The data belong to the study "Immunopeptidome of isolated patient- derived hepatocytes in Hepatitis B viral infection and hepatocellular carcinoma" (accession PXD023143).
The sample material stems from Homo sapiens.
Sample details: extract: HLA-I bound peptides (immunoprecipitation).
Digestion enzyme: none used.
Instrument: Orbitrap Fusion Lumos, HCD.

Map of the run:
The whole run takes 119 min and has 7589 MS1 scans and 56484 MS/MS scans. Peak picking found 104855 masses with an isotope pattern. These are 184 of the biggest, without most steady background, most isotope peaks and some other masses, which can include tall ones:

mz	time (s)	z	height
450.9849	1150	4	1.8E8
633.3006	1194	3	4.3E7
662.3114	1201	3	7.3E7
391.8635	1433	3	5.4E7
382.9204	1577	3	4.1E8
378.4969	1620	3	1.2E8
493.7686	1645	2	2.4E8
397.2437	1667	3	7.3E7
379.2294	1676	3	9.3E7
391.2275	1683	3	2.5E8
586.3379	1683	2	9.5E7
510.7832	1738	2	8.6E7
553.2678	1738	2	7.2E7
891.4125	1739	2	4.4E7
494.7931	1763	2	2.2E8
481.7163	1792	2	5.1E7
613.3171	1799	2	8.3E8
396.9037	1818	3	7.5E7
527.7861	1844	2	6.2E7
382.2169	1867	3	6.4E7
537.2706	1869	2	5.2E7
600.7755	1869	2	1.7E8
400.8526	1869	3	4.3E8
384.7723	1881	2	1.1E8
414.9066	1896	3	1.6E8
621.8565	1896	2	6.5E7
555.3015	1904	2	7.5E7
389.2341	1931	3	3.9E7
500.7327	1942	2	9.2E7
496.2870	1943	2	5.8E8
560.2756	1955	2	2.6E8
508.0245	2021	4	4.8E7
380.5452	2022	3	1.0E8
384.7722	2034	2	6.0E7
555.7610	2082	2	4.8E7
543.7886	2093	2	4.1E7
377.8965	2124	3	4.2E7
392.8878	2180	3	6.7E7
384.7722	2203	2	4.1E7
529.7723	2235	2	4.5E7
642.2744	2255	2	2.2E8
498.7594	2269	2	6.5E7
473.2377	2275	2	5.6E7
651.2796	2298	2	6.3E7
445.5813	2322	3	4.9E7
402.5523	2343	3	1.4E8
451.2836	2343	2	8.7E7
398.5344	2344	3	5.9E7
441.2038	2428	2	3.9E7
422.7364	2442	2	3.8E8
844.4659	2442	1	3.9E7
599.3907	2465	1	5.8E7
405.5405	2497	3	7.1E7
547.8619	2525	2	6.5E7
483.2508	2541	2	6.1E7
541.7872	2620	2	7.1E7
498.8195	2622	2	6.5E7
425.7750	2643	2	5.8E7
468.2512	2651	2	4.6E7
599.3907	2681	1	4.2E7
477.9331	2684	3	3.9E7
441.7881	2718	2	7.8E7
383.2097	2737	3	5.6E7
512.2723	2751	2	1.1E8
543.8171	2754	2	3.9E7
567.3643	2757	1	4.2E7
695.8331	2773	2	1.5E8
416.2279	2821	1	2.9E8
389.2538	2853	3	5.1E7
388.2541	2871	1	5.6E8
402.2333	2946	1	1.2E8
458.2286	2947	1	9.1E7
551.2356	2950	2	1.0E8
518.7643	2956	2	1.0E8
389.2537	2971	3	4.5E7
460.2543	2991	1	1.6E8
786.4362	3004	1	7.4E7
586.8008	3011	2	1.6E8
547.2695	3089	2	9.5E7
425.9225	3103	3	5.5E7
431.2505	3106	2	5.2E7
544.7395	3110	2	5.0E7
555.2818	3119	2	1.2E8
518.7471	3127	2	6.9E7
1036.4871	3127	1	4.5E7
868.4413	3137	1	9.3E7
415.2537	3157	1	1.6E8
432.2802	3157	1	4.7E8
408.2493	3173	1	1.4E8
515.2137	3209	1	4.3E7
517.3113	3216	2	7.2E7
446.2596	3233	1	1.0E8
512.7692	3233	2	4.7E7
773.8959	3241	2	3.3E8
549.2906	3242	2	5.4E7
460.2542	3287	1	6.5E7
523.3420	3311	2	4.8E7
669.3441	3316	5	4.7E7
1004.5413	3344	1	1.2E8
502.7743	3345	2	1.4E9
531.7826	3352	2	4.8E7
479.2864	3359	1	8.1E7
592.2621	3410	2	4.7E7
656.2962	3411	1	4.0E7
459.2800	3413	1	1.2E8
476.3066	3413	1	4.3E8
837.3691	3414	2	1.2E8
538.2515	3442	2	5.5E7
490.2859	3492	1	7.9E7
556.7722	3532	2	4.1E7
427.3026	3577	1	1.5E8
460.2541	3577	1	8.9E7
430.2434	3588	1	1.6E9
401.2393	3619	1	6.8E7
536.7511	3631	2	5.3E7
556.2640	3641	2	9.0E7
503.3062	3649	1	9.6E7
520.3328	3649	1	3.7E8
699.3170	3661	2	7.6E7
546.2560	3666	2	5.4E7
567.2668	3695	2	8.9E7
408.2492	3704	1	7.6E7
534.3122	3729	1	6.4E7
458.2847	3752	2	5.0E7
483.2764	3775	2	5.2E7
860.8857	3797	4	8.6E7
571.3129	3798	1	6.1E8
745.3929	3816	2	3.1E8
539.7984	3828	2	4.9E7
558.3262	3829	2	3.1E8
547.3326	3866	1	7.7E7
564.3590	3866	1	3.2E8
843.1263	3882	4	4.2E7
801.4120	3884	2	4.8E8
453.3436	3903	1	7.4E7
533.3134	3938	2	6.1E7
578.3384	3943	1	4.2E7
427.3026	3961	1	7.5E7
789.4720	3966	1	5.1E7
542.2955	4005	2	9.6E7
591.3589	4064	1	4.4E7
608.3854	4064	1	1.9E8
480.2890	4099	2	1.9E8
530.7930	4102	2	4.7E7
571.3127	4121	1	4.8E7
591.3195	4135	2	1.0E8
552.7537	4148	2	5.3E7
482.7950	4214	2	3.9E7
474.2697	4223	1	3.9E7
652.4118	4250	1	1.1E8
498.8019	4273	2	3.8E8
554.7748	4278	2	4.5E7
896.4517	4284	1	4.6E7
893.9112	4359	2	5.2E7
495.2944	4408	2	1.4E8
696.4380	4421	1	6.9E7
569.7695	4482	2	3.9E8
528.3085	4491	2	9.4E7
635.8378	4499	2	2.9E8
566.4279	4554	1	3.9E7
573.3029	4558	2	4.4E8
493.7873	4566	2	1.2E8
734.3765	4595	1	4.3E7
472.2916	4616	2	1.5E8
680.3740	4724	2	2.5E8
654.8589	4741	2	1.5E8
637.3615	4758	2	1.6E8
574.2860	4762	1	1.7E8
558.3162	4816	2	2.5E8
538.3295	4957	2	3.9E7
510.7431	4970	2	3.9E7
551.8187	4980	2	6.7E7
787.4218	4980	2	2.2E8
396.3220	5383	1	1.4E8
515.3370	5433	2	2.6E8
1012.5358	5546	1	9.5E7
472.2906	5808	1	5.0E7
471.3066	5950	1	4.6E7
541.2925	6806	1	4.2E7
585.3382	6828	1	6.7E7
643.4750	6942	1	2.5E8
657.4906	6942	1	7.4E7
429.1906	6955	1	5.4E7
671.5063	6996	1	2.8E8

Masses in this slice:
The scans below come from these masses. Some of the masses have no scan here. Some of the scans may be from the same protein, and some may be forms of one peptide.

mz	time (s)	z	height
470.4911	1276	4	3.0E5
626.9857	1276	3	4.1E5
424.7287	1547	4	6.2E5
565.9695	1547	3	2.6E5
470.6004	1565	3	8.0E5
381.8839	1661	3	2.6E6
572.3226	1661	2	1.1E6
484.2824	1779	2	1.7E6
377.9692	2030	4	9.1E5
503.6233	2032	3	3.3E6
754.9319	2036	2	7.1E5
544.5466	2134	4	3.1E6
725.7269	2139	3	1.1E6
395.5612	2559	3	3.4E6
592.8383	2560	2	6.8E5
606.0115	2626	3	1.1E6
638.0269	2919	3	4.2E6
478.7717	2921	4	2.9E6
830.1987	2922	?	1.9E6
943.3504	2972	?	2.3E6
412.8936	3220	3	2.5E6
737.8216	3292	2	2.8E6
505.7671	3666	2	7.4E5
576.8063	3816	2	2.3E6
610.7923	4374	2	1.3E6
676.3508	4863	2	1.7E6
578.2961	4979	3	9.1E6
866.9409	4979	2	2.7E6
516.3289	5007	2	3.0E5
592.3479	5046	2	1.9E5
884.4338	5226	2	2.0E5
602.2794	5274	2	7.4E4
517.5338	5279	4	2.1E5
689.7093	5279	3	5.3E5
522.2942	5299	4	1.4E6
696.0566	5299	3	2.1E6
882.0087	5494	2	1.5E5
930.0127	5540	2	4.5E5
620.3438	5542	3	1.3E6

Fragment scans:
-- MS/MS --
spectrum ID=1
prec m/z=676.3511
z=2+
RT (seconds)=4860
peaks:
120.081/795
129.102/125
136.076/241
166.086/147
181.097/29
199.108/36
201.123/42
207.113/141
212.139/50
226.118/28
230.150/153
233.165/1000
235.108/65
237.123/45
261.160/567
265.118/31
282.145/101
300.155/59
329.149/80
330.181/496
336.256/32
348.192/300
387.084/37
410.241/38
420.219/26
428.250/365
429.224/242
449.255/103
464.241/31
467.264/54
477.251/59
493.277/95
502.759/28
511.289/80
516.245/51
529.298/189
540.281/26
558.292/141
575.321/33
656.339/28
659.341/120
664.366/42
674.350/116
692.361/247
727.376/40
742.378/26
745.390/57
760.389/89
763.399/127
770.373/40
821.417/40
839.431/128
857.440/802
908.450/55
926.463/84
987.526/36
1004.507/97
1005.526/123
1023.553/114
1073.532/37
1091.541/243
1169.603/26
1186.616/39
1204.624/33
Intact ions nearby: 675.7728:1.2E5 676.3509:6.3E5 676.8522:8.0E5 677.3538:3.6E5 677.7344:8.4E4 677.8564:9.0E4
Peaks accounted for:
mz,ion
120.081,F immonium
136.076,Y immonium
166.086,y1
181.097,PT-H2O internal
199.108,PT internal
201.123,LS internal
207.113,SF-CO internal
212.139,TK-H2O internal
230.150,TK internal
233.165,a2
235.108,SF internal
237.123,TY-CO internal
261.160,b2
265.118,TY internal
282.145,PTT-H2O internal
300.155,PTT internal
329.149,y2
330.181,b3-H2O
348.192,b3
420.219,y7-H2O^2
428.250,PTTK internal
429.224,y7^2
477.251,b4-H2O
502.759,y8^2
529.298,PTTKT internal
540.281,y4-H2O
558.292,y4
659.341,y5
692.361,PTTKTY internal
742.378,y6-H2O
760.389,y6
839.431,y7-H2O
857.440,y7
1004.507,y8
1023.553,b9
1073.532,y9-H2O
1091.541,y9
1186.616,b10
1204.624,y10
Best match: FLSFPTTKTYF
Probability correct: 99%
Alternatives: -
Protein: Hemoglobin subunit alpha (HBA1, P69905) (or a close relative)

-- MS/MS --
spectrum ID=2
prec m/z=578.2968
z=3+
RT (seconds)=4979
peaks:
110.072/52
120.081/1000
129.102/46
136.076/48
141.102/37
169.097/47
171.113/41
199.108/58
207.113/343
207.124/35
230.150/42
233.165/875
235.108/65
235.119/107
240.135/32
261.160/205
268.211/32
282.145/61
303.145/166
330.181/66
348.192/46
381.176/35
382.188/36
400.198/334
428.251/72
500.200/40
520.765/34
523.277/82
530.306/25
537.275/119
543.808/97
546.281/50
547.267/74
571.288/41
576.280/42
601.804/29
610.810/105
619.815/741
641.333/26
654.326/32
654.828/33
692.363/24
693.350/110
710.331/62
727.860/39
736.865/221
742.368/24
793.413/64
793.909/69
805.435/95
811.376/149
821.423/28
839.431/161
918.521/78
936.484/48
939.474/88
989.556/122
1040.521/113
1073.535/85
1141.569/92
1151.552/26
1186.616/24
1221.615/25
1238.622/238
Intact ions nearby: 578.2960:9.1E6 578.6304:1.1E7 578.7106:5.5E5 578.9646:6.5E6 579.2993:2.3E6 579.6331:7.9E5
Against scan 1, the neutral mass is about 381.18 Da heavier. Recurring here: that scan's b2, b3 and b10. Moved by the same mass: scan 1's y1 to 547.267 (y4 here), y2 to 710.331 (y5 here), y4 to 939.474 (y7 here), y5 to 1040.521 (y8 here), y6 to 1141.569 (y9 here).
Peaks accounted for:
mz,ion
110.072,H immonium
120.081,F immonium
136.076,Y immonium
171.113,PT-CO internal
199.108,PT internal
207.113,SF-CO internal
207.124,PH-CO internal
230.150,TK internal
233.165,a2
235.108,SF internal
235.119,PH internal
261.160,b2
303.145,y2
330.181,b3-H2O
348.192,b3
382.188,y3-H2O
400.198,y3
428.251,PTTK internal
520.765,y8^2
547.267,y4
571.288,y9^2
610.810,y10-H2O^2
619.815,y10^2
692.363,PTTKTY internal
710.331,y5
727.860,y12-H2O^2
736.865,y12^2
793.413,y13^2
793.909,y13^2+i
811.376,y6
939.474,y7
1040.521,y8
1141.569,y9
1186.616,b10
1238.622,y10
Best match: FLSFPTTKTYFPHF
Probability correct: 99%
Alternatives: -
Protein: Hemoglobin subunit alpha (HBA1, P69905) (or a close relative)

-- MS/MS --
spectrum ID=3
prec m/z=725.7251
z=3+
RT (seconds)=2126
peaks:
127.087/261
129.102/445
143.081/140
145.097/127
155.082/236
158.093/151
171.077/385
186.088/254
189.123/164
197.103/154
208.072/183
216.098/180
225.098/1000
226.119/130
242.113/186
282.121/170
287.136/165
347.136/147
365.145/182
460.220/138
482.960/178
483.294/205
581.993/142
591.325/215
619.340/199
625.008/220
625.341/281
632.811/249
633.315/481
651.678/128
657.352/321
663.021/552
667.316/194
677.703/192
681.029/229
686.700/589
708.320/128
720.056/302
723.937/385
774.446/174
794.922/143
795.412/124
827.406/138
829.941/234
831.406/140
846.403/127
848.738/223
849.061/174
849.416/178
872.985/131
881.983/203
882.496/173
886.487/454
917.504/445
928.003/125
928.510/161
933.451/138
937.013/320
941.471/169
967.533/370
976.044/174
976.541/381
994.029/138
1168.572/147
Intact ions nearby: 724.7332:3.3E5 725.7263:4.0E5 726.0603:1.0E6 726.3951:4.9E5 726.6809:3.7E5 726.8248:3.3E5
Peaks accounted for:
mz,ion
189.123,y2
197.103,a2
216.098,GSA internal
225.098,b2
282.121,b3
287.136,SAQ internal
667.316,b7
720.056,precursor-NH3^3
795.412,b8
829.941,b17^2
886.487,b18^2
928.003,b19-H2O^2
928.510,b19-H2O^2+i
937.013,b19^2
967.533,y20-NH3^2
976.044,y20^2
976.541,y20^2+i
994.029,b20^2
Best match: SHGSAQVKGHGKKVADALTNAV
Probability correct: 90%
Alternatives: -
Protein: Hemoglobin subunit alpha (HBA1, P69905) (or a close relative)

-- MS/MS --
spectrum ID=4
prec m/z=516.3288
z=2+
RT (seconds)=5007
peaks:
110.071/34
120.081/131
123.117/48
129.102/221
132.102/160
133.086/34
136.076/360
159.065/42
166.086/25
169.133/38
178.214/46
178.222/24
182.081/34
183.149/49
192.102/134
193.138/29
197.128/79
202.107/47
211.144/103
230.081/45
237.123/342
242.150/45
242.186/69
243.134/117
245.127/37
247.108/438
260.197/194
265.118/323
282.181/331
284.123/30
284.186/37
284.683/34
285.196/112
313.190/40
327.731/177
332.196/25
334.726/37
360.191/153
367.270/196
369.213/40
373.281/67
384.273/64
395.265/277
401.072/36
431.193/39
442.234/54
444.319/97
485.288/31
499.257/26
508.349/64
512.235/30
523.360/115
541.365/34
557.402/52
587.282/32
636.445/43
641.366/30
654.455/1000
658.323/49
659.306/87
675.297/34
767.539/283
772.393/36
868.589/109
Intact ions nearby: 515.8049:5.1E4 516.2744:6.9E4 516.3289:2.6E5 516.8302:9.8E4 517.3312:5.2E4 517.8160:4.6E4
Peaks accounted for:
mz,ion
132.102,y1
136.076,Y immonium
183.149,IP-CO internal
211.144,IP internal
237.123,a2
242.186,y2-H2O
247.108,b2-H2O
260.197,y2
265.118,b2
282.181,PLA internal
327.731,y6^2
360.191,b3-H2O
373.281,y3
384.273,y7^2
395.265,IPLA internal
444.319,y4
523.360,PLAIK internal
557.402,y5
641.366,b6-H2O
654.455,y6
767.539,y7
868.589,y8
Best match: YTIPLAIKL
Probability correct: 99%
Alternatives: -
Protein: GPI-anchor transamidase component PIGU (PIGU, Q9H490)

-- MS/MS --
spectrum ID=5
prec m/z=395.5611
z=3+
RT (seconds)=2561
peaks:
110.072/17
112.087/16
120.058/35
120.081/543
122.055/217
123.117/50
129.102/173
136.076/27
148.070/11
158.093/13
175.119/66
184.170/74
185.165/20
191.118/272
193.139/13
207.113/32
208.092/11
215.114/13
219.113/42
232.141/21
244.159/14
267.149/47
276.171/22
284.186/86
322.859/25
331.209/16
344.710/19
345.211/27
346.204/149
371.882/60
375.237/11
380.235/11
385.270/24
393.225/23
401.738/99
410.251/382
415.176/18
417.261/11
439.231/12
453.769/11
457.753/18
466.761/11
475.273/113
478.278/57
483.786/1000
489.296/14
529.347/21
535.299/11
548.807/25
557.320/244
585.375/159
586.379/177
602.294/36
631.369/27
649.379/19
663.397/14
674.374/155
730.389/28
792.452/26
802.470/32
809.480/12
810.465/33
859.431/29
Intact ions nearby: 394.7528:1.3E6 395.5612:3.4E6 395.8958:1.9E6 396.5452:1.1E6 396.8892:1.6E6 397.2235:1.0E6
Peaks accounted for:
mz,ion
112.087,R-NH3 immonium
120.081,F immonium
158.093,y1-NH3
175.119,y1
191.118,a2
215.114,y2-NH3
219.113,b2
232.141,y2
267.149,b5-H2O^2
276.171,FK internal
322.859,y8^3
331.209,y3
346.204,y6^2
371.882,y9^3
401.738,y7-NH3^2
410.251,y7^2
475.273,y8-NH3^2
478.278,y4
483.786,y8^2
489.296,FKGR internal
548.807,y9-NH3^2
557.320,y9^2
674.374,y6-NH3
802.470,y7-NH3
Best match: AFFKGRFVGR
Probability correct: 99%
Alternatives: -
Protein: Anoctamin-1 (ANO1, Q5XXA6) (or a close relative)

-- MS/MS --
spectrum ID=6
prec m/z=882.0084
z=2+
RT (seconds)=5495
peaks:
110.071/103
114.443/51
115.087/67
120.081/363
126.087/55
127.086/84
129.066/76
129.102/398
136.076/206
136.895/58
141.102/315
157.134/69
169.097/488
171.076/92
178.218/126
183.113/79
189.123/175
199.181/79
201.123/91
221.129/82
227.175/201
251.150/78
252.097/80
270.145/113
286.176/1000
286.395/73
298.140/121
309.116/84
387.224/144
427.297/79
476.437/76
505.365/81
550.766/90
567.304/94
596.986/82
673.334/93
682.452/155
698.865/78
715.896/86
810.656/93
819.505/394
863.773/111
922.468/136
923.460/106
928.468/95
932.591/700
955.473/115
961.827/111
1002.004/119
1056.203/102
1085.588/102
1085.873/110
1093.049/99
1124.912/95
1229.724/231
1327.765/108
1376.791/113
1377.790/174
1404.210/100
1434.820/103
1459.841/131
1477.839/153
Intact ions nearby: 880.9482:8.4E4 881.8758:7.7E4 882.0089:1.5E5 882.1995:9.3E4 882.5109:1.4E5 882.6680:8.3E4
Peaks accounted for:
mz,ion
110.071,H immonium
120.081,F immonium
141.102,PA-CO internal
169.097,PA internal
183.113,VT-H2O internal
189.123,y2
199.181,a2
201.123,VT internal
227.175,b2
251.150,HL internal
270.145,TPA internal
286.176,y3
298.140,PAE internal
387.224,y4
682.452,b7
819.505,b8
932.591,b9
1229.724,b12
1376.791,b13
1377.790,b13+i
1459.841,b14-H2O
1477.839,b14
Best match: LLVTLAAHLPAEFTPAV
Probability correct: 99%
Alternatives: -
Protein: Hemoglobin subunit alpha (HBA1, P69905) (or a close relative)

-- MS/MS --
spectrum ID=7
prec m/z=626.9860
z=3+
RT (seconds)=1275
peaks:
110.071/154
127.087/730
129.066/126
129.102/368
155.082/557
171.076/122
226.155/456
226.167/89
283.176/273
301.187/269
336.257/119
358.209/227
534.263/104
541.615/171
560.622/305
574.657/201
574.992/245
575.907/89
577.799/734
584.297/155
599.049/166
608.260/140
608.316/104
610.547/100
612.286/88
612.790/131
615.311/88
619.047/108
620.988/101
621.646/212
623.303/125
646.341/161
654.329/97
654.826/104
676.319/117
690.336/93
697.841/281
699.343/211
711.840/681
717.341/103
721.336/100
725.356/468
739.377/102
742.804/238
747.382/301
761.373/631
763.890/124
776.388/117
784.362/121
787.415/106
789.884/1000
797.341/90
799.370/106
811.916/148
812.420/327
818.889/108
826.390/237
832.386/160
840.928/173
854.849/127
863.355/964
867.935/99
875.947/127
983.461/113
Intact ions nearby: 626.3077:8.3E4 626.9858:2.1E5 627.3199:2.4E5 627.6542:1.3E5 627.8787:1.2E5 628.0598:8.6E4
Peaks accounted for:
mz,ion
110.071,H immonium
129.066,b2
283.176,y3-H2O
301.187,y3
358.209,y4
560.622,y19^3
584.297,y7-NH3
620.988,precursor-H2O^3
711.840,b17^2
761.373,b18^2
789.884,b19^2
811.916,y18^2
875.947,y20^2
Best match: GAAGEPGPHGPPGVPGSVGPKG
Probability correct: 85%
Alternatives: -
Protein: Collagen alpha-1(XVII) chain (COL17A1, Q9UMD9)

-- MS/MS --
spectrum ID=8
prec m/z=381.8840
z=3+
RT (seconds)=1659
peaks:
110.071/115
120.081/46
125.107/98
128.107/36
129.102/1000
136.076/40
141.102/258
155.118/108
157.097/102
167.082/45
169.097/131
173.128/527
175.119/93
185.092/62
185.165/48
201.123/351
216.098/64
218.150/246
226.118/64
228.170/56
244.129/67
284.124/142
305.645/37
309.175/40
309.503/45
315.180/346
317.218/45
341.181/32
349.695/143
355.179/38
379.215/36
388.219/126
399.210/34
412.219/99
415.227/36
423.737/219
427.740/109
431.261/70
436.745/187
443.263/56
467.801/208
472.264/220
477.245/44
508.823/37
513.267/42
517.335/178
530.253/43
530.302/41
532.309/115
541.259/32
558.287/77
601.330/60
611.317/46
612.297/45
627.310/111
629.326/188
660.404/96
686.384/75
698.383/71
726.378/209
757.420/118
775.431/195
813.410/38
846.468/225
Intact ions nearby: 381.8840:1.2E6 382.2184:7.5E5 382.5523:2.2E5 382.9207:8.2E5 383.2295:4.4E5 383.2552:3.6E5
Peaks accounted for:
mz,ion
173.128,a2
201.123,b2
218.150,y2
284.124,PAD internal
315.180,y9^3
317.218,y3
379.215,y7-H2O^2
388.219,y7^2
412.219,PADK internal
415.227,y8-NH3^2
423.737,y8^2
431.261,y4
443.263,KTNV internal
472.264,y9^2
513.267,PADKT internal
532.309,y5
627.310,PADKTN internal
660.404,y6
757.420,y7-H2O
775.431,y7
846.468,y8
Best match: LSPADKTNVKA
Probability correct: 99%
Alternatives: -
Protein: Hemoglobin subunit alpha (HBA1, P69905) (or a close relative)

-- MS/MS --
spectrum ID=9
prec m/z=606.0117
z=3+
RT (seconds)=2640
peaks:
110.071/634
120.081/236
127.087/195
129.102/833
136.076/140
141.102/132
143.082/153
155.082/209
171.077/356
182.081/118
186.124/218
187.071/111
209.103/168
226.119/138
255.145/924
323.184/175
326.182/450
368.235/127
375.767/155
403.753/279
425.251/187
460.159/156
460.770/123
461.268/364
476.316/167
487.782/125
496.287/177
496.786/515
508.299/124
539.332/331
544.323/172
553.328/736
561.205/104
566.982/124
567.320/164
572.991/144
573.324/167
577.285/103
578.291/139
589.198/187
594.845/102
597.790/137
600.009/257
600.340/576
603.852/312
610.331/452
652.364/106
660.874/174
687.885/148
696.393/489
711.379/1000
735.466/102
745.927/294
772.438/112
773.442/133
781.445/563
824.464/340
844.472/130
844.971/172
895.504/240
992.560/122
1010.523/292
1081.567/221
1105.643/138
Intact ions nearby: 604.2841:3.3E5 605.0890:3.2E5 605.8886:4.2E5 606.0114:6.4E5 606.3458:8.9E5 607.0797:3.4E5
Peaks accounted for:
mz,ion
110.071,H immonium
186.124,b2
187.071,AD internal
209.103,AH internal
255.145,y2
323.184,b3
326.182,y3
368.235,b7^2
403.753,b8^2
425.251,y4
461.268,b9^2
487.782,b10-H2O^2
496.287,y5
496.786,b10^2
508.299,b5
544.323,b11-H2O^2
553.328,b11^2
594.845,b12-H2O^2
600.009,precursor-H2O^3
600.340,precursor-NH3^3
603.852,b12^2
610.331,y6
652.364,b13-NH3^2
660.874,b13^2
687.885,b14-NH3^2
696.393,b14^2
711.379,y7
735.466,b7
745.927,b15^2
772.438,b16-H2O^2
781.445,b16^2
824.464,y8
844.472,y17^2
844.971,y17^2+i
895.504,y9
992.560,b10
1010.523,y10
1081.567,y11
1105.643,b11
Best match: KGHGKKVADALTNAVAHV
Probability correct: 99%
Alternatives: -
Protein: Hemoglobin subunit alpha (HBA1, P69905) (or a close relative)

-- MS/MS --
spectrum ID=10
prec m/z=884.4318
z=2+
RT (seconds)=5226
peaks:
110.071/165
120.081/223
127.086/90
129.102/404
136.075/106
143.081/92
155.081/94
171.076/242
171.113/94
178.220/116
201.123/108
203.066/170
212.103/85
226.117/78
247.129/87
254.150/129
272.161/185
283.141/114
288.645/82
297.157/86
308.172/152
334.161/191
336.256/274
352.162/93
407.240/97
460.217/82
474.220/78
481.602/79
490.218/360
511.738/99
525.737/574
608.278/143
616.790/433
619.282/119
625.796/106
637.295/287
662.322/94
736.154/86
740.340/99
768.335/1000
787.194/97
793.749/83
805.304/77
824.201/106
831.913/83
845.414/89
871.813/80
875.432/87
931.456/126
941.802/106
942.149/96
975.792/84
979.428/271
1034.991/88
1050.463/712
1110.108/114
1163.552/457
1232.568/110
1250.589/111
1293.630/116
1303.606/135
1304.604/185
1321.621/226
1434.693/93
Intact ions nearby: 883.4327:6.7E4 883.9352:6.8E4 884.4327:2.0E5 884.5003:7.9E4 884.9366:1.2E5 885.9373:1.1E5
Peaks accounted for:
mz,ion
110.071,H immonium
171.113,b2
201.123,LS internal
203.066,SD internal
212.103,PN internal
247.129,y2
254.150,ALS-H2O internal
272.161,ALS internal
283.141,PNA internal
308.172,b3
334.161,y3
352.162,HVD internal
407.240,b4
490.218,b9^2
525.737,b10^2
616.790,b12-H2O^2
619.282,b6-H2O
625.796,b12^2
637.295,b6
740.340,a7
768.335,b7
875.432,precursor-H2O^2
979.428,b9
1050.463,b10
1163.552,b11
1232.568,b12-H2O
1250.589,b12
1293.630,a13
1303.606,b13-H2O
1304.604,b13-NH3
1321.621,b13
1434.693,b14
Best match: VAHVDDMPNALSALSDL
Probability correct: 99%
Alternatives: -
Protein: Hemoglobin subunit alpha (HBA1, P69905) (or a close relative)

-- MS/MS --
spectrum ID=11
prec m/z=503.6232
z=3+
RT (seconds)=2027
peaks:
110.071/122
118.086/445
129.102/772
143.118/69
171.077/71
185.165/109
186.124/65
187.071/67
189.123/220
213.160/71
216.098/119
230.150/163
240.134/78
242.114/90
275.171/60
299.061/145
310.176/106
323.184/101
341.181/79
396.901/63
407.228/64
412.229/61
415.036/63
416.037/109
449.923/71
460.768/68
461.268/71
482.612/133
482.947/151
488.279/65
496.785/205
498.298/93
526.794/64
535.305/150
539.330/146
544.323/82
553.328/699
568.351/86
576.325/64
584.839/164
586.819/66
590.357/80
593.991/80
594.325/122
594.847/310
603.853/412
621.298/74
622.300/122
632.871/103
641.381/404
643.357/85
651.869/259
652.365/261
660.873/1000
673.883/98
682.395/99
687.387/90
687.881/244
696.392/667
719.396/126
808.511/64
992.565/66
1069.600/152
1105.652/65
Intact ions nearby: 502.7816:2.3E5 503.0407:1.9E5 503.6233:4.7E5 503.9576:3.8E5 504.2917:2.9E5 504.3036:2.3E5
Relative to scan 9, this peptide measures about 307.17 Da lighter. Recurring here: scan 9's b9^2, b10, b10^2, b11, b11^2, b12^2, b13^2 and b14^2. Shifted by that mass: that scan's y4 to 118.086 (y1 here), y5 to 189.123 (y2 here).
Peaks accounted for:
mz,ion
110.071,H immonium
118.086,y1
186.124,b2
187.071,AD internal
189.123,y2
216.098,TN internal
323.184,b3
461.268,b9^2
496.785,b10^2
544.323,b11-H2O^2
553.328,b11^2
584.839,y12-H2O^2
594.847,b12-H2O^2
603.853,b12^2
651.869,b13-H2O^2
652.365,b13-NH3^2
660.873,b13^2
687.387,b14-H2O^2
687.881,b14-NH3^2
696.392,b14^2
992.565,b10
1105.652,b11
Best match: KGHGKKVADALTNAV
Probability correct: 99%
Alternatives: -
Protein: Hemoglobin subunit alpha (HBA1, P69905) (or a close relative)

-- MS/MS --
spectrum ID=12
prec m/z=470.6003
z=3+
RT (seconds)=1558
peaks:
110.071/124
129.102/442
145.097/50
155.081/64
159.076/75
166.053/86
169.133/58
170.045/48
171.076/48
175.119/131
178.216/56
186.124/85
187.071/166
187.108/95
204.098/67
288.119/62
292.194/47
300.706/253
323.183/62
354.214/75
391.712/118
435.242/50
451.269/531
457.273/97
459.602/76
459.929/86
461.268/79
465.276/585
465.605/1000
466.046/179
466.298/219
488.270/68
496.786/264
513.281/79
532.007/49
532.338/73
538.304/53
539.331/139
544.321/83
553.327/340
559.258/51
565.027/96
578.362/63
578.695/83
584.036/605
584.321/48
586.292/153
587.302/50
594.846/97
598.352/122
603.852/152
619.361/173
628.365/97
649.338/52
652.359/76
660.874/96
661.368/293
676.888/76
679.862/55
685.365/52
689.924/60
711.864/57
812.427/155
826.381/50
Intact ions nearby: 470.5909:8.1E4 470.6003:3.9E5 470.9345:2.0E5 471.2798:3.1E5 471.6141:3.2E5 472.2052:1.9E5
Compared with scan 11, the neutral mass is about 99.07 Da lighter. Shared peaks include scan 11's b2, b3, b9^2, b10^2, b11^2, b12^2 and b13^2.
Peaks accounted for:
mz,ion
110.071,H immonium
186.124,b2
187.071,y2-NH3
204.098,y2
288.119,y3-NH3
323.183,b3
461.268,b9^2
488.270,b10-NH3^2
496.786,b10^2
544.321,b11-H2O^2
553.327,b11^2
594.846,b12-H2O^2
603.852,b12^2
652.359,b13-NH3^2
660.874,b13^2
Best match: KGHGKKVADALTNA
Probability correct: 99%
Alternatives: -
Protein: Hemoglobin subunit alpha (HBA1, P69905) (or a close relative)

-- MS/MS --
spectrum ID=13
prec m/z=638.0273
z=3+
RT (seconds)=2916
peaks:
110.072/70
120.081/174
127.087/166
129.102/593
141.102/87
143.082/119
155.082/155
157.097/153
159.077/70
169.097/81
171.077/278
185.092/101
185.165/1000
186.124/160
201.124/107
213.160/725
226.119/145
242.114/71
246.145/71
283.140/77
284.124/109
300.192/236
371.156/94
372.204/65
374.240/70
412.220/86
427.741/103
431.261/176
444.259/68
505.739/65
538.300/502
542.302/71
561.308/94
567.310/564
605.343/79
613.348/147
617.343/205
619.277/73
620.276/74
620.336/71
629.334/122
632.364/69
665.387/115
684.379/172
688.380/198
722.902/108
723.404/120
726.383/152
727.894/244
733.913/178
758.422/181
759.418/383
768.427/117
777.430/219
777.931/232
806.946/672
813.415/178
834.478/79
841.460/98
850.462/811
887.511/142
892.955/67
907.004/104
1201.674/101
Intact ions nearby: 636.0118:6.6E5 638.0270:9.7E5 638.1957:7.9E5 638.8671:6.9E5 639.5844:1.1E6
Peaks accounted for:
mz,ion
129.102,VG-CO internal
141.102,PA-CO internal
143.082,AA internal
157.097,VG internal
169.097,PA internal
185.092,SP internal
185.165,a2
186.124,GK internal
201.124,LS internal
213.160,b2
246.145,y3
284.124,PAD internal
300.192,b3
371.156,SPAD internal
372.204,WGK internal
374.240,y4
412.220,PADK internal
431.261,y5
444.259,y9^2
538.300,y16^3
542.302,y11-NH3^2
567.310,y17^3
617.343,y6
665.387,y13^2
688.380,y7
722.902,y14^2
723.404,y14^2+i
758.422,y15^2
759.418,y8
806.946,y16^2
841.460,y17-H2O^2
850.462,y17^2
887.511,y9
907.004,y18^2
1201.674,y12
Best match: VLSPADKTNVKAAWGKVGA
Probability correct: 99%
Alternatives: -
Protein: Hemoglobin subunit alpha (HBA1, P69905) (or a close relative)

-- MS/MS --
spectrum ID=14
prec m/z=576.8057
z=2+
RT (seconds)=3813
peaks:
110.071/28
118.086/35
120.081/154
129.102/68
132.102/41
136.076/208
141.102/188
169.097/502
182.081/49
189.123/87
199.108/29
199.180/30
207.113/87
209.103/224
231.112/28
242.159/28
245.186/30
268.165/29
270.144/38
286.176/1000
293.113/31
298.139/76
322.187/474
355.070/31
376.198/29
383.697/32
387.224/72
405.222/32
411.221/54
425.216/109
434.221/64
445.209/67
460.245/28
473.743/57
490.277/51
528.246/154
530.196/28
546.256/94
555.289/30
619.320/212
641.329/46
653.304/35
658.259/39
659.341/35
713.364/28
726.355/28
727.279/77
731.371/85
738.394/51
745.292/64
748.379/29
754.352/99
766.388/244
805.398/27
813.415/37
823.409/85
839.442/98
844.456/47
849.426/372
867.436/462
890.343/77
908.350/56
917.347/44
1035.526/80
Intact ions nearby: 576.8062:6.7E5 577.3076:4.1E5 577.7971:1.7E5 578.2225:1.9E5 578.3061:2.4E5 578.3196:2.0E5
Against scan 6, the neutral mass is about 610.41 Da lighter. Recurring here: that scan's y2, y3 and y4. Moved by the same mass: that scan's b8 to 209.103 (b2 here), b9 to 322.187 (b3 here), b12 to 619.320 (b6 here), b13 to 766.388 (b7 here), b14 to 867.436 (b8 here).
Peaks accounted for:
mz,ion
110.071,H immonium
118.086,y1
120.081,F immonium
141.102,PA-CO internal
169.097,PA internal
189.123,y2
199.108,TP internal
209.103,b2
268.165,y3-H2O
270.144,TPA internal
286.176,y3
298.139,PAE internal
322.187,b3
383.697,b7^2
387.224,y4
411.221,LPAE internal
425.216,b8-H2O^2
434.221,b8^2
445.209,PAEF internal
473.743,b9-H2O^2
490.277,b5
546.256,PAEFT internal
619.320,b6
738.394,a7
748.379,b7-H2O
766.388,b7
813.415,y8-H2O
839.442,a8
849.426,b8-H2O
867.436,b8
1035.526,b10
Best match: AHLPAEFTPAV
Probability correct: 99%
Alternatives: -
Protein: Hemoglobin subunit alpha (HBA1, P69905) (or a close relative)

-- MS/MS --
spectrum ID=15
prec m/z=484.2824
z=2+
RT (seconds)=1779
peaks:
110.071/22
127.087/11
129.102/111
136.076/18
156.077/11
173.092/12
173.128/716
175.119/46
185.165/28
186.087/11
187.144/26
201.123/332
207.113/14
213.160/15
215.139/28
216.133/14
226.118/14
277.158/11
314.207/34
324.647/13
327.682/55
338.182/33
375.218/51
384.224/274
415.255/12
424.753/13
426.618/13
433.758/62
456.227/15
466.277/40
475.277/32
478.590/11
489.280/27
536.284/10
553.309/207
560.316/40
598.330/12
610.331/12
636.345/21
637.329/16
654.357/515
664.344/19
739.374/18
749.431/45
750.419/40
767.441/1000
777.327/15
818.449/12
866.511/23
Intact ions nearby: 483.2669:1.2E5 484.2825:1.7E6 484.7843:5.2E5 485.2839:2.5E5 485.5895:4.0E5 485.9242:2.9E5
Peaks accounted for:
mz,ion
136.076,Y immonium
173.128,a2
175.119,y1
185.165,VL-CO internal
187.144,LT-CO internal
201.123,b2
213.160,VL internal
215.139,LT internal
216.133,SK internal
277.158,y4^2
314.207,b3
327.682,y5^2
338.182,y2
375.218,y6-H2O^2
384.224,y6^2
415.255,b4
424.753,y7-H2O^2
433.758,y7^2
466.277,y3
475.277,precursor-H2O^2
536.284,y4-NH3
553.309,y4
636.345,y5-H2O
637.329,y5-NH3
654.357,y5
749.431,y6-H2O
750.419,y6-NH3
767.441,y6
866.511,y7
Best match: TVLTSKYR
Probability correct: 99%
Alternatives: -
Protein: Hemoglobin subunit alpha (HBA1, P69905) (or a close relative)

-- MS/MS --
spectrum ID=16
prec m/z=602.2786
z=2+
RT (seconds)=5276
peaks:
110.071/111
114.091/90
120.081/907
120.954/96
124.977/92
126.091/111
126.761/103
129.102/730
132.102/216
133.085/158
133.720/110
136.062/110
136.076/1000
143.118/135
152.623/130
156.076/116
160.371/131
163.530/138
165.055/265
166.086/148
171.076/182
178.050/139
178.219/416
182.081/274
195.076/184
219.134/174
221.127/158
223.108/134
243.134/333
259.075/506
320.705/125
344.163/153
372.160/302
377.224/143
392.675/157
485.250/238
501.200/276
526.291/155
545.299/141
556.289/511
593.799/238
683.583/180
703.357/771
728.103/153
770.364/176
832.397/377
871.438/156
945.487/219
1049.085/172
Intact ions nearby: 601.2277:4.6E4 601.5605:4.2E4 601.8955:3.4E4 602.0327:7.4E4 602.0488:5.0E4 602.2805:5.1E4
Peaks accounted for:
mz,ion
120.081,F immonium
136.076,Y immonium
182.081,y1
195.076,b2-CH4SO
243.134,LE internal
259.075,b2
344.163,a3
372.160,b3
485.250,y3
501.200,b4
556.289,y4
703.357,y5
832.397,y6
945.487,y7
Best match: (pyro)-QM(ox)LEFAFRY
Probability correct: 99%
Alternatives: -
Protein: Transcription initiation factor TFIID subunit 9B (TAF9B, Q9HBM6) (or a close relative)

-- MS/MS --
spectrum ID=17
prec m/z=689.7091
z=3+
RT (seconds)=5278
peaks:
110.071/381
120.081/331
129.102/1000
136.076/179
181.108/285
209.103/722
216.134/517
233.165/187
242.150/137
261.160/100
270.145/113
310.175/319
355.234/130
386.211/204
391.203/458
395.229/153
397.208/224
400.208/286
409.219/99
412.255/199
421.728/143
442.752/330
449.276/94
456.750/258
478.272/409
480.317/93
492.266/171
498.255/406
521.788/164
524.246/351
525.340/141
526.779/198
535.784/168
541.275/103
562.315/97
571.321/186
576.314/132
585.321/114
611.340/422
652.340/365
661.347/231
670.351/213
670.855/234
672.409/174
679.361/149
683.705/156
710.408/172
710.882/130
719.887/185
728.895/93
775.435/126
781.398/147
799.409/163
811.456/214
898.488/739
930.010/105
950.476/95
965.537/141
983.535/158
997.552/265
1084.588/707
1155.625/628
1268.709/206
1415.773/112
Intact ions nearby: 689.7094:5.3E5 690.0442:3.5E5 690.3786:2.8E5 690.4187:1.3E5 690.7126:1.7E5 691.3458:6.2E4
Peaks accounted for:
mz,ion
110.071,H immonium
120.081,F immonium
136.076,Y immonium
181.108,a2
209.103,b2
216.134,SK internal
233.165,FL-CO internal
261.160,FL internal
310.175,y2
397.208,y3
400.208,b7^2
409.219,b4
456.750,b8^2
492.266,b9^2
498.255,y4
524.246,b5
526.779,b10-H2O^2
535.784,b10^2
576.314,b11-H2O^2
585.321,b11^2
611.340,y5
652.340,b6
670.351,b13-H2O^2
670.855,b13-H2O^2+i
679.361,b13^2
683.705,precursor-H2O^3
710.408,y6
719.887,b14-H2O^2
728.895,b14^2
781.398,b7-H2O
799.409,b7
811.456,y7
898.488,y8
930.010,y17^2
965.537,y18^2
983.535,b9
997.552,y9
1084.588,y10
1155.625,y11
1268.709,y12
1415.773,y13
Best match: HASLDKFLASVSTVLTSKY
Probability correct: 99%
Alternatives: -
Protein: Hemoglobin subunit alpha (HBA1, P69905) (or a close relative)

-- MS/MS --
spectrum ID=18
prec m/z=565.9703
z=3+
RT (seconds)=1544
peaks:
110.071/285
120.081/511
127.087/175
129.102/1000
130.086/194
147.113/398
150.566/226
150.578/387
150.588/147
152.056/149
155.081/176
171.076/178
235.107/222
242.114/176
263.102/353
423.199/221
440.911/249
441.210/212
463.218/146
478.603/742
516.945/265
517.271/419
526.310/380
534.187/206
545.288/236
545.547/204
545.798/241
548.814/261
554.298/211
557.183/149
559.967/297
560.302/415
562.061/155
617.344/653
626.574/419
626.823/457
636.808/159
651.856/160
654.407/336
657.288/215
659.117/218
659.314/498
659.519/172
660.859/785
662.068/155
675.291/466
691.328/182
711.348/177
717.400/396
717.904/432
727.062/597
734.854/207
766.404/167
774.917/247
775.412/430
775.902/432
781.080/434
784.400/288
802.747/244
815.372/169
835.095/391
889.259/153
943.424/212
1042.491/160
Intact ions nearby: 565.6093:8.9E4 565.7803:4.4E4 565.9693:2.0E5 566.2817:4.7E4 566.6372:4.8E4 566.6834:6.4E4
Peaks accounted for:
mz,ion
110.071,H immonium
120.081,F immonium
129.102,y1-H2O
130.086,y1-NH3
147.113,y1
235.107,a2
263.102,b2
440.911,y13^3
463.218,b4
478.603,y14^3
516.945,y15^3
526.310,y5
548.814,y11^2
559.967,precursor-H2O^3
560.302,precursor-H2O^3+i
617.344,y12^2
651.856,y13-H2O^2
654.407,y6
660.859,y13^2
711.348,b14^2
717.400,y14^2
717.904,y14^2+i
774.917,y15^2
775.412,y15^2+i
815.372,b8
943.424,b9
1042.491,b10
Best match: FDLSHGSAQVKGHGKK
Probability correct: 99%
Alternatives: -
Protein: Hemoglobin subunit alpha (HBA1, P69905) (or a close relative)

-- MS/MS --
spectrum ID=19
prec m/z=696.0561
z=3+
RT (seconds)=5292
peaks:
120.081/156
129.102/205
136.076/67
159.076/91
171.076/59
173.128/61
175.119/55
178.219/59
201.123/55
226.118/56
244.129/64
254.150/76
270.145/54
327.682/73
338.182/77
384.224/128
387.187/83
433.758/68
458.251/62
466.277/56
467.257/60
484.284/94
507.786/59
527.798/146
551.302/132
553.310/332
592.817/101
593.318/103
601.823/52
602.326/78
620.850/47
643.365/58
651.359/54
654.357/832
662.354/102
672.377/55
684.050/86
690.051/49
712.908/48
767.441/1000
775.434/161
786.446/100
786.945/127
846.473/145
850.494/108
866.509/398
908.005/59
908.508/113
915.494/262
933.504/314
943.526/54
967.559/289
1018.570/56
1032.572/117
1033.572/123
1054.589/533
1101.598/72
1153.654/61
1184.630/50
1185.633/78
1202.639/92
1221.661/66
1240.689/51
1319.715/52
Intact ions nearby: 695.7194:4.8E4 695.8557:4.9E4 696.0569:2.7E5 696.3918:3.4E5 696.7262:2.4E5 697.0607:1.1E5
Relative to scan 15, the neutral mass is about 1118.60 Da heavier. The peaks in common include that scan's y3, y4, y5, y5^2, y6, y6^2, y7 and y7^2. Shifted by that mass: scan 15's b2 to 1319.715 (b13 here).
Peaks accounted for:
mz,ion
120.081,F immonium
136.076,Y immonium
159.076,b2
173.128,SL-CO internal
175.119,y1
201.123,SL internal
244.129,DK internal
254.150,b3-H2O
327.682,y5^2
338.182,y2
384.224,y6^2
387.187,b4
433.758,y7^2
458.251,b9-H2O^2
466.277,y3
467.257,b9^2
484.284,y8^2
507.786,b10-H2O^2
527.798,y9^2
551.302,b11-H2O^2
553.310,y4
601.823,b12-H2O^2
620.850,y11^2
643.365,y17^3
651.359,b13-H2O^2
654.357,y5
662.354,b6
672.377,y18^3
690.051,precursor-H2O^3
712.908,y13^2
767.441,y6
775.434,b7
786.446,y14^2
786.945,y14^2+i
846.473,b8
850.494,y15^2
866.509,y7
908.005,y16^2
908.508,y16^2+i
915.494,b9-H2O
933.504,b9
967.559,y8
1032.572,b10
1033.572,b10+i
1054.589,y9
1101.598,b11-H2O
1153.654,y10
1202.639,b12-H2O
1240.689,y11
1319.715,b13
Best match: ASLDKFLASVSTVLTSKYR
Probability correct: 99%
Alternatives: -
Protein: Hemoglobin subunit alpha (HBA1, P69905) (or a close relative)

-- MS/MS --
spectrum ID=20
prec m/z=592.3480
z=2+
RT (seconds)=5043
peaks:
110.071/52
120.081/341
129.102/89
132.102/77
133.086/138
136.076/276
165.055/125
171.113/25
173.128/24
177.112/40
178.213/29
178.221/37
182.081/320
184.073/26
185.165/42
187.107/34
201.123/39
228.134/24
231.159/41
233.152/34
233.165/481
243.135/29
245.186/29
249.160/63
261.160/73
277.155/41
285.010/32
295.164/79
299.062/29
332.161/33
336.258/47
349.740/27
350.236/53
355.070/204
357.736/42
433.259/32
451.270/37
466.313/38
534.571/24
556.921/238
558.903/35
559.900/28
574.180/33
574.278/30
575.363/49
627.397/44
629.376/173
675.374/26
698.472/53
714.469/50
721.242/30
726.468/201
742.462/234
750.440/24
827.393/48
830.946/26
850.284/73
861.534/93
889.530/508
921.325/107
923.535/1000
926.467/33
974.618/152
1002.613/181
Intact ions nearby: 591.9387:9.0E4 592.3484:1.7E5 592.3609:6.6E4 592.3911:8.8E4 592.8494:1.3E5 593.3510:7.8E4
Peaks accounted for:
mz,ion
120.081,F immonium
136.076,Y immonium
182.081,y1
233.165,a2
261.160,b2
277.155,y2-H2O
295.164,y2
466.313,PRLV internal
627.397,b5
629.376,PRLVY internal
698.472,a6
726.468,b6
742.462,PRLVYL internal
861.534,a7
889.530,b7
923.535,y7
974.618,a8
1002.613,b8
Best match: FIPRLVYLY
Probability correct: 99%
Alternatives: -
Protein: Anoctamin-1 (ANO1, Q5XXA6)

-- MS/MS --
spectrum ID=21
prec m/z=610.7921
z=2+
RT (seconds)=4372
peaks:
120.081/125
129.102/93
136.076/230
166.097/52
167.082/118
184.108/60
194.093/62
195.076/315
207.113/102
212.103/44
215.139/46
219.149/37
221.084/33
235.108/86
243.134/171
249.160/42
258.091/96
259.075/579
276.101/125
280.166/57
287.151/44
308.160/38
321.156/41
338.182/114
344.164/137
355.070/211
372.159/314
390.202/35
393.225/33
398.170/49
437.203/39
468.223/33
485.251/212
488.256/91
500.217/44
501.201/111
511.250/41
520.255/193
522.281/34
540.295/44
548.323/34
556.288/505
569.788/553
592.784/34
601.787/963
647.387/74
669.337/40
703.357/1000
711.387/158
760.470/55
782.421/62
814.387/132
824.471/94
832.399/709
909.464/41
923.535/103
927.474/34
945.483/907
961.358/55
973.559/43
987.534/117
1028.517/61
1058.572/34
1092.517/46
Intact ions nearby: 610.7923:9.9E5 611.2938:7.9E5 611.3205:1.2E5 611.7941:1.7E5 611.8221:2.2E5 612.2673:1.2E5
Against scan 16, this peptide measures about 17.03 Da heavier. Recurring here: that scan's y3, y4, y5, y6 and y7. Shifted by that mass: scan 16's b2 to 276.101.
Peaks accounted for:
mz,ion
120.081,F immonium
136.076,Y immonium
212.103,b2-CH4SO
215.139,LE-CO internal
243.134,LE internal
258.091,b2-H2O
259.075,b2-NH3
276.101,b2
321.156,y2-NH3
338.182,y2
372.159,b3-NH3
390.202,LEF internal
468.223,y3-NH3
485.251,y3
500.217,b4-H2O
501.201,b4-NH3
511.250,b8-H2O^2
520.255,b8^2
522.281,FAFR internal
556.288,y4
601.787,precursor-H2O^2
703.357,y5
814.387,y6-H2O
832.399,y6
927.474,y7-H2O
945.483,y7
1028.517,y8-CH4SO
1092.517,y8
Best match: QM(ox)LEFAFRY
Probability correct: 99%
Alternatives: -
Protein: Transcription initiation factor TFIID subunit 9B (TAF9B, Q9HBM6) (or a close relative)

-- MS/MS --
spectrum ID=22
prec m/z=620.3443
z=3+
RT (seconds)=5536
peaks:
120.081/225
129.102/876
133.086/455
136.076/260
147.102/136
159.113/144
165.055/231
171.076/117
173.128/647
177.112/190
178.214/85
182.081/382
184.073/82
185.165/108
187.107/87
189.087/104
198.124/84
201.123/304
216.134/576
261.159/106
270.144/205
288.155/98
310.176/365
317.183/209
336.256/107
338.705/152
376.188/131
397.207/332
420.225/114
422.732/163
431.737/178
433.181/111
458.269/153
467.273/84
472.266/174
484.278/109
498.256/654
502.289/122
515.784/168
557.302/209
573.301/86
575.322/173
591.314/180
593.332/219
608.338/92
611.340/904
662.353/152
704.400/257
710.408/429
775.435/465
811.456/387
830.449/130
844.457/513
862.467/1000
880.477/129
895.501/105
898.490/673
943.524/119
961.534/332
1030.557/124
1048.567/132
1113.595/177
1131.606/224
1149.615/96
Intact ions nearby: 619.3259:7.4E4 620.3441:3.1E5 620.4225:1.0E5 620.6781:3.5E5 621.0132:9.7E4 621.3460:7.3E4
Relative to scan 17, the neutral mass is about 208.09 Da lighter. Recurring here: that scan's y2, y3, y4, y5, y6, y7 and y8. Moved by the same mass, divided by the ion's charge: that scan's b4 to 201.123 (b2 here), b7 to 591.314 (b5 here), b9 to 775.435 (b7 here), b10^2 to 431.737 (b8^2 here).
Peaks accounted for:
mz,ion
120.081,F immonium
136.076,Y immonium
159.113,SV-CO internal
171.076,ST-H2O internal
173.128,a2
182.081,y1
187.107,SV internal
189.087,ST internal
198.124,SK-H2O internal
201.123,b2
216.134,SK internal
261.159,FL internal
288.155,a3
310.176,y2
317.183,TSK internal
397.207,y3
422.732,b8-H2O^2
431.737,b8^2
472.266,b9-H2O^2
498.256,y4
515.784,b10-H2O^2
573.301,b5-H2O
591.314,b5
593.332,y5-H2O
611.340,y5
704.400,b6
710.408,y6
775.435,b7
811.456,y7
844.457,b8-H2O
862.467,b8
880.477,y8-H2O
898.490,y8
943.524,b9-H2O
961.534,b9
1030.557,b10-H2O
1048.567,b10
1131.606,b11-H2O
1149.615,b11
Best match: SLDKFLASVSTVLTSKY
Probability correct: 99%
Alternatives: -
Protein: Hemoglobin subunit alpha (HBA1, P69905) (or a close relative)

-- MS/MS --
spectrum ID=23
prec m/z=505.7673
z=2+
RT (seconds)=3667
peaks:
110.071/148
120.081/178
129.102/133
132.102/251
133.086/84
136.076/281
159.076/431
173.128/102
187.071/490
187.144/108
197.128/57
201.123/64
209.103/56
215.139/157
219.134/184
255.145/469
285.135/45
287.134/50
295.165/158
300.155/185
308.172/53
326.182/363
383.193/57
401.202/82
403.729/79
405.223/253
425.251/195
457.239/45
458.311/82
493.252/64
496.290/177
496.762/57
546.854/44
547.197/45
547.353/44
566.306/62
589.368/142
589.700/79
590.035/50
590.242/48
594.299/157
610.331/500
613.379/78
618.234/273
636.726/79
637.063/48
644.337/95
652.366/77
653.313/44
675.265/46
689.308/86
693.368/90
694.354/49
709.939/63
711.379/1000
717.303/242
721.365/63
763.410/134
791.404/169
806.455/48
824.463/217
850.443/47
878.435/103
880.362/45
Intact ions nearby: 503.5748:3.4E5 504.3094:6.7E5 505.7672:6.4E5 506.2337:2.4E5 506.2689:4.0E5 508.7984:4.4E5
Compared with scan 9, this peptide measures about 805.49 Da lighter. The peaks in common include scan 9's y2, y3, y4, y5, y6, y7 and y8. Moved by the same mass: that scan's b10 to 187.071 (b2 here), b11 to 300.155 (b3 here).
Peaks accounted for:
mz,ion
110.071,H immonium
159.076,a2
187.071,b2
187.144,LT-CO internal
197.128,LT-H2O internal
209.103,AH internal
215.139,LT internal
255.145,y2
287.134,TNA internal
300.155,b3
308.172,y3-H2O
326.182,y3
383.193,b4-H2O
401.202,b4
403.729,y8-H2O^2
425.251,y4
496.290,y5
496.762,precursor-H2O^2
610.331,y6
693.368,y7-H2O
694.354,y7-NH3
711.379,y7
806.455,y8-H2O
824.463,y8
Best match: DALTNAVAHV
Probability correct: 99%
Alternatives: -
Protein: Hemoglobin subunit alpha (HBA1, P69905) (or a close relative)

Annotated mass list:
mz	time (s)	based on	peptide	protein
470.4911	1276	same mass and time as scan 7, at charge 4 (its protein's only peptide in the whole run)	GAAGEPGPHGPPGVPGSVGPKG	COL17A1 (rests on one peptide)
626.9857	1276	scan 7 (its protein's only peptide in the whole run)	GAAGEPGPHGPPGVPGSVGPKG	COL17A1 (rests on one peptide)
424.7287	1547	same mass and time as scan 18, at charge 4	FDLSHGSAQVKGHGKK	HBA1 (or a close relative)
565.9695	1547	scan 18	FDLSHGSAQVKGHGKK	HBA1 (or a close relative)
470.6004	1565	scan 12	KGHGKKVADALTNA	HBA1 (or a close relative)
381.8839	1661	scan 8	LSPADKTNVKA	HBA1 (or a close relative)
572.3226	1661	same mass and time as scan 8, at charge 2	LSPADKTNVKA	HBA1 (or a close relative)
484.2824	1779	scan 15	TVLTSKYR	HBA1 (or a close relative)
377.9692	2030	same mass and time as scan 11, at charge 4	KGHGKKVADALTNAV	HBA1 (or a close relative)
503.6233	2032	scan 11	KGHGKKVADALTNAV	HBA1 (or a close relative)
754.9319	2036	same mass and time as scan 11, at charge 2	KGHGKKVADALTNAV	HBA1 (or a close relative)
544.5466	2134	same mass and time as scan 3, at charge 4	SHGSAQVKGHGKKVADALTNAV	HBA1 (or a close relative)
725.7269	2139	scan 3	SHGSAQVKGHGKKVADALTNAV	HBA1 (or a close relative)
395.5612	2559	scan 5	AFFKGRFVGR	ANO1 (or a close relative)
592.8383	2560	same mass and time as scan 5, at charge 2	AFFKGRFVGR	ANO1 (or a close relative)
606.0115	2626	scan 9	KGHGKKVADALTNAVAHV	HBA1 (or a close relative)
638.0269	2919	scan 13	VLSPADKTNVKAAWGKVGA	HBA1 (or a close relative)
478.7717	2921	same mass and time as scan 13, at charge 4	VLSPADKTNVKAAWGKVGA	HBA1 (or a close relative)
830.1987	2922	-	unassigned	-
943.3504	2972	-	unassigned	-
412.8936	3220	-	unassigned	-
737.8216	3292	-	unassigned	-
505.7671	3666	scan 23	DALTNAVAHV	HBA1 (or a close relative)
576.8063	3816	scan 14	AHLPAEFTPAV	HBA1 (or a close relative)
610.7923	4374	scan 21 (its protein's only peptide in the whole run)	QM(ox)LEFAFRY	TAF9B (or a close relative) (rests on one peptide)
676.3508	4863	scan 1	FLSFPTTKTYF	HBA1 (or a close relative)
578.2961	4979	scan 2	FLSFPTTKTYFPHF	HBA1 (or a close relative)
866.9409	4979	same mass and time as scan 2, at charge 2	FLSFPTTKTYFPHF	HBA1 (or a close relative)
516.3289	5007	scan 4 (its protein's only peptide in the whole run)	YTIPLAIKL	PIGU (rests on one peptide)
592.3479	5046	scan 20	FIPRLVYLY	ANO1
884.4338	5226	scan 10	VAHVDDMPNALSALSDL	HBA1 (or a close relative)
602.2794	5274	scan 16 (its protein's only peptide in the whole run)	(pyro)-QM(ox)LEFAFRY	TAF9B (or a close relative) (rests on one peptide)
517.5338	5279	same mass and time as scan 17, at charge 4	HASLDKFLASVSTVLTSKY	HBA1 (or a close relative)
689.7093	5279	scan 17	HASLDKFLASVSTVLTSKY	HBA1 (or a close relative)
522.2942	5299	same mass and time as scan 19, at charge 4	ASLDKFLASVSTVLTSKYR	HBA1 (or a close relative)
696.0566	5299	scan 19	ASLDKFLASVSTVLTSKYR	HBA1 (or a close relative)
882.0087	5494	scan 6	LLVTLAAHLPAEFTPAV	HBA1 (or a close relative)
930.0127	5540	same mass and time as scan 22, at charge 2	SLDKFLASVSTVLTSKY	HBA1 (or a close relative)
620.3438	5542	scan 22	SLDKFLASVSTVLTSKY	HBA1 (or a close relative)

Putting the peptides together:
- Scans 1, 2, 3, 6, 8, 9, 10, 11, 12, 13, 14, 15, 17, 18, 19, 22 and 23: 17 peptides of Hemoglobin subunit alpha (HBA1, P69905). These scans cover residues 2-20, 34-87 and 106-142 of its 142 residues.
- Scans 5 and 20: 2 peptides of Anoctamin-1 (ANO1, Q5XXA6). These scans cover residues 626-635 and 811-819 of its 986 residues. 1 of the peptides could also come from a close relative.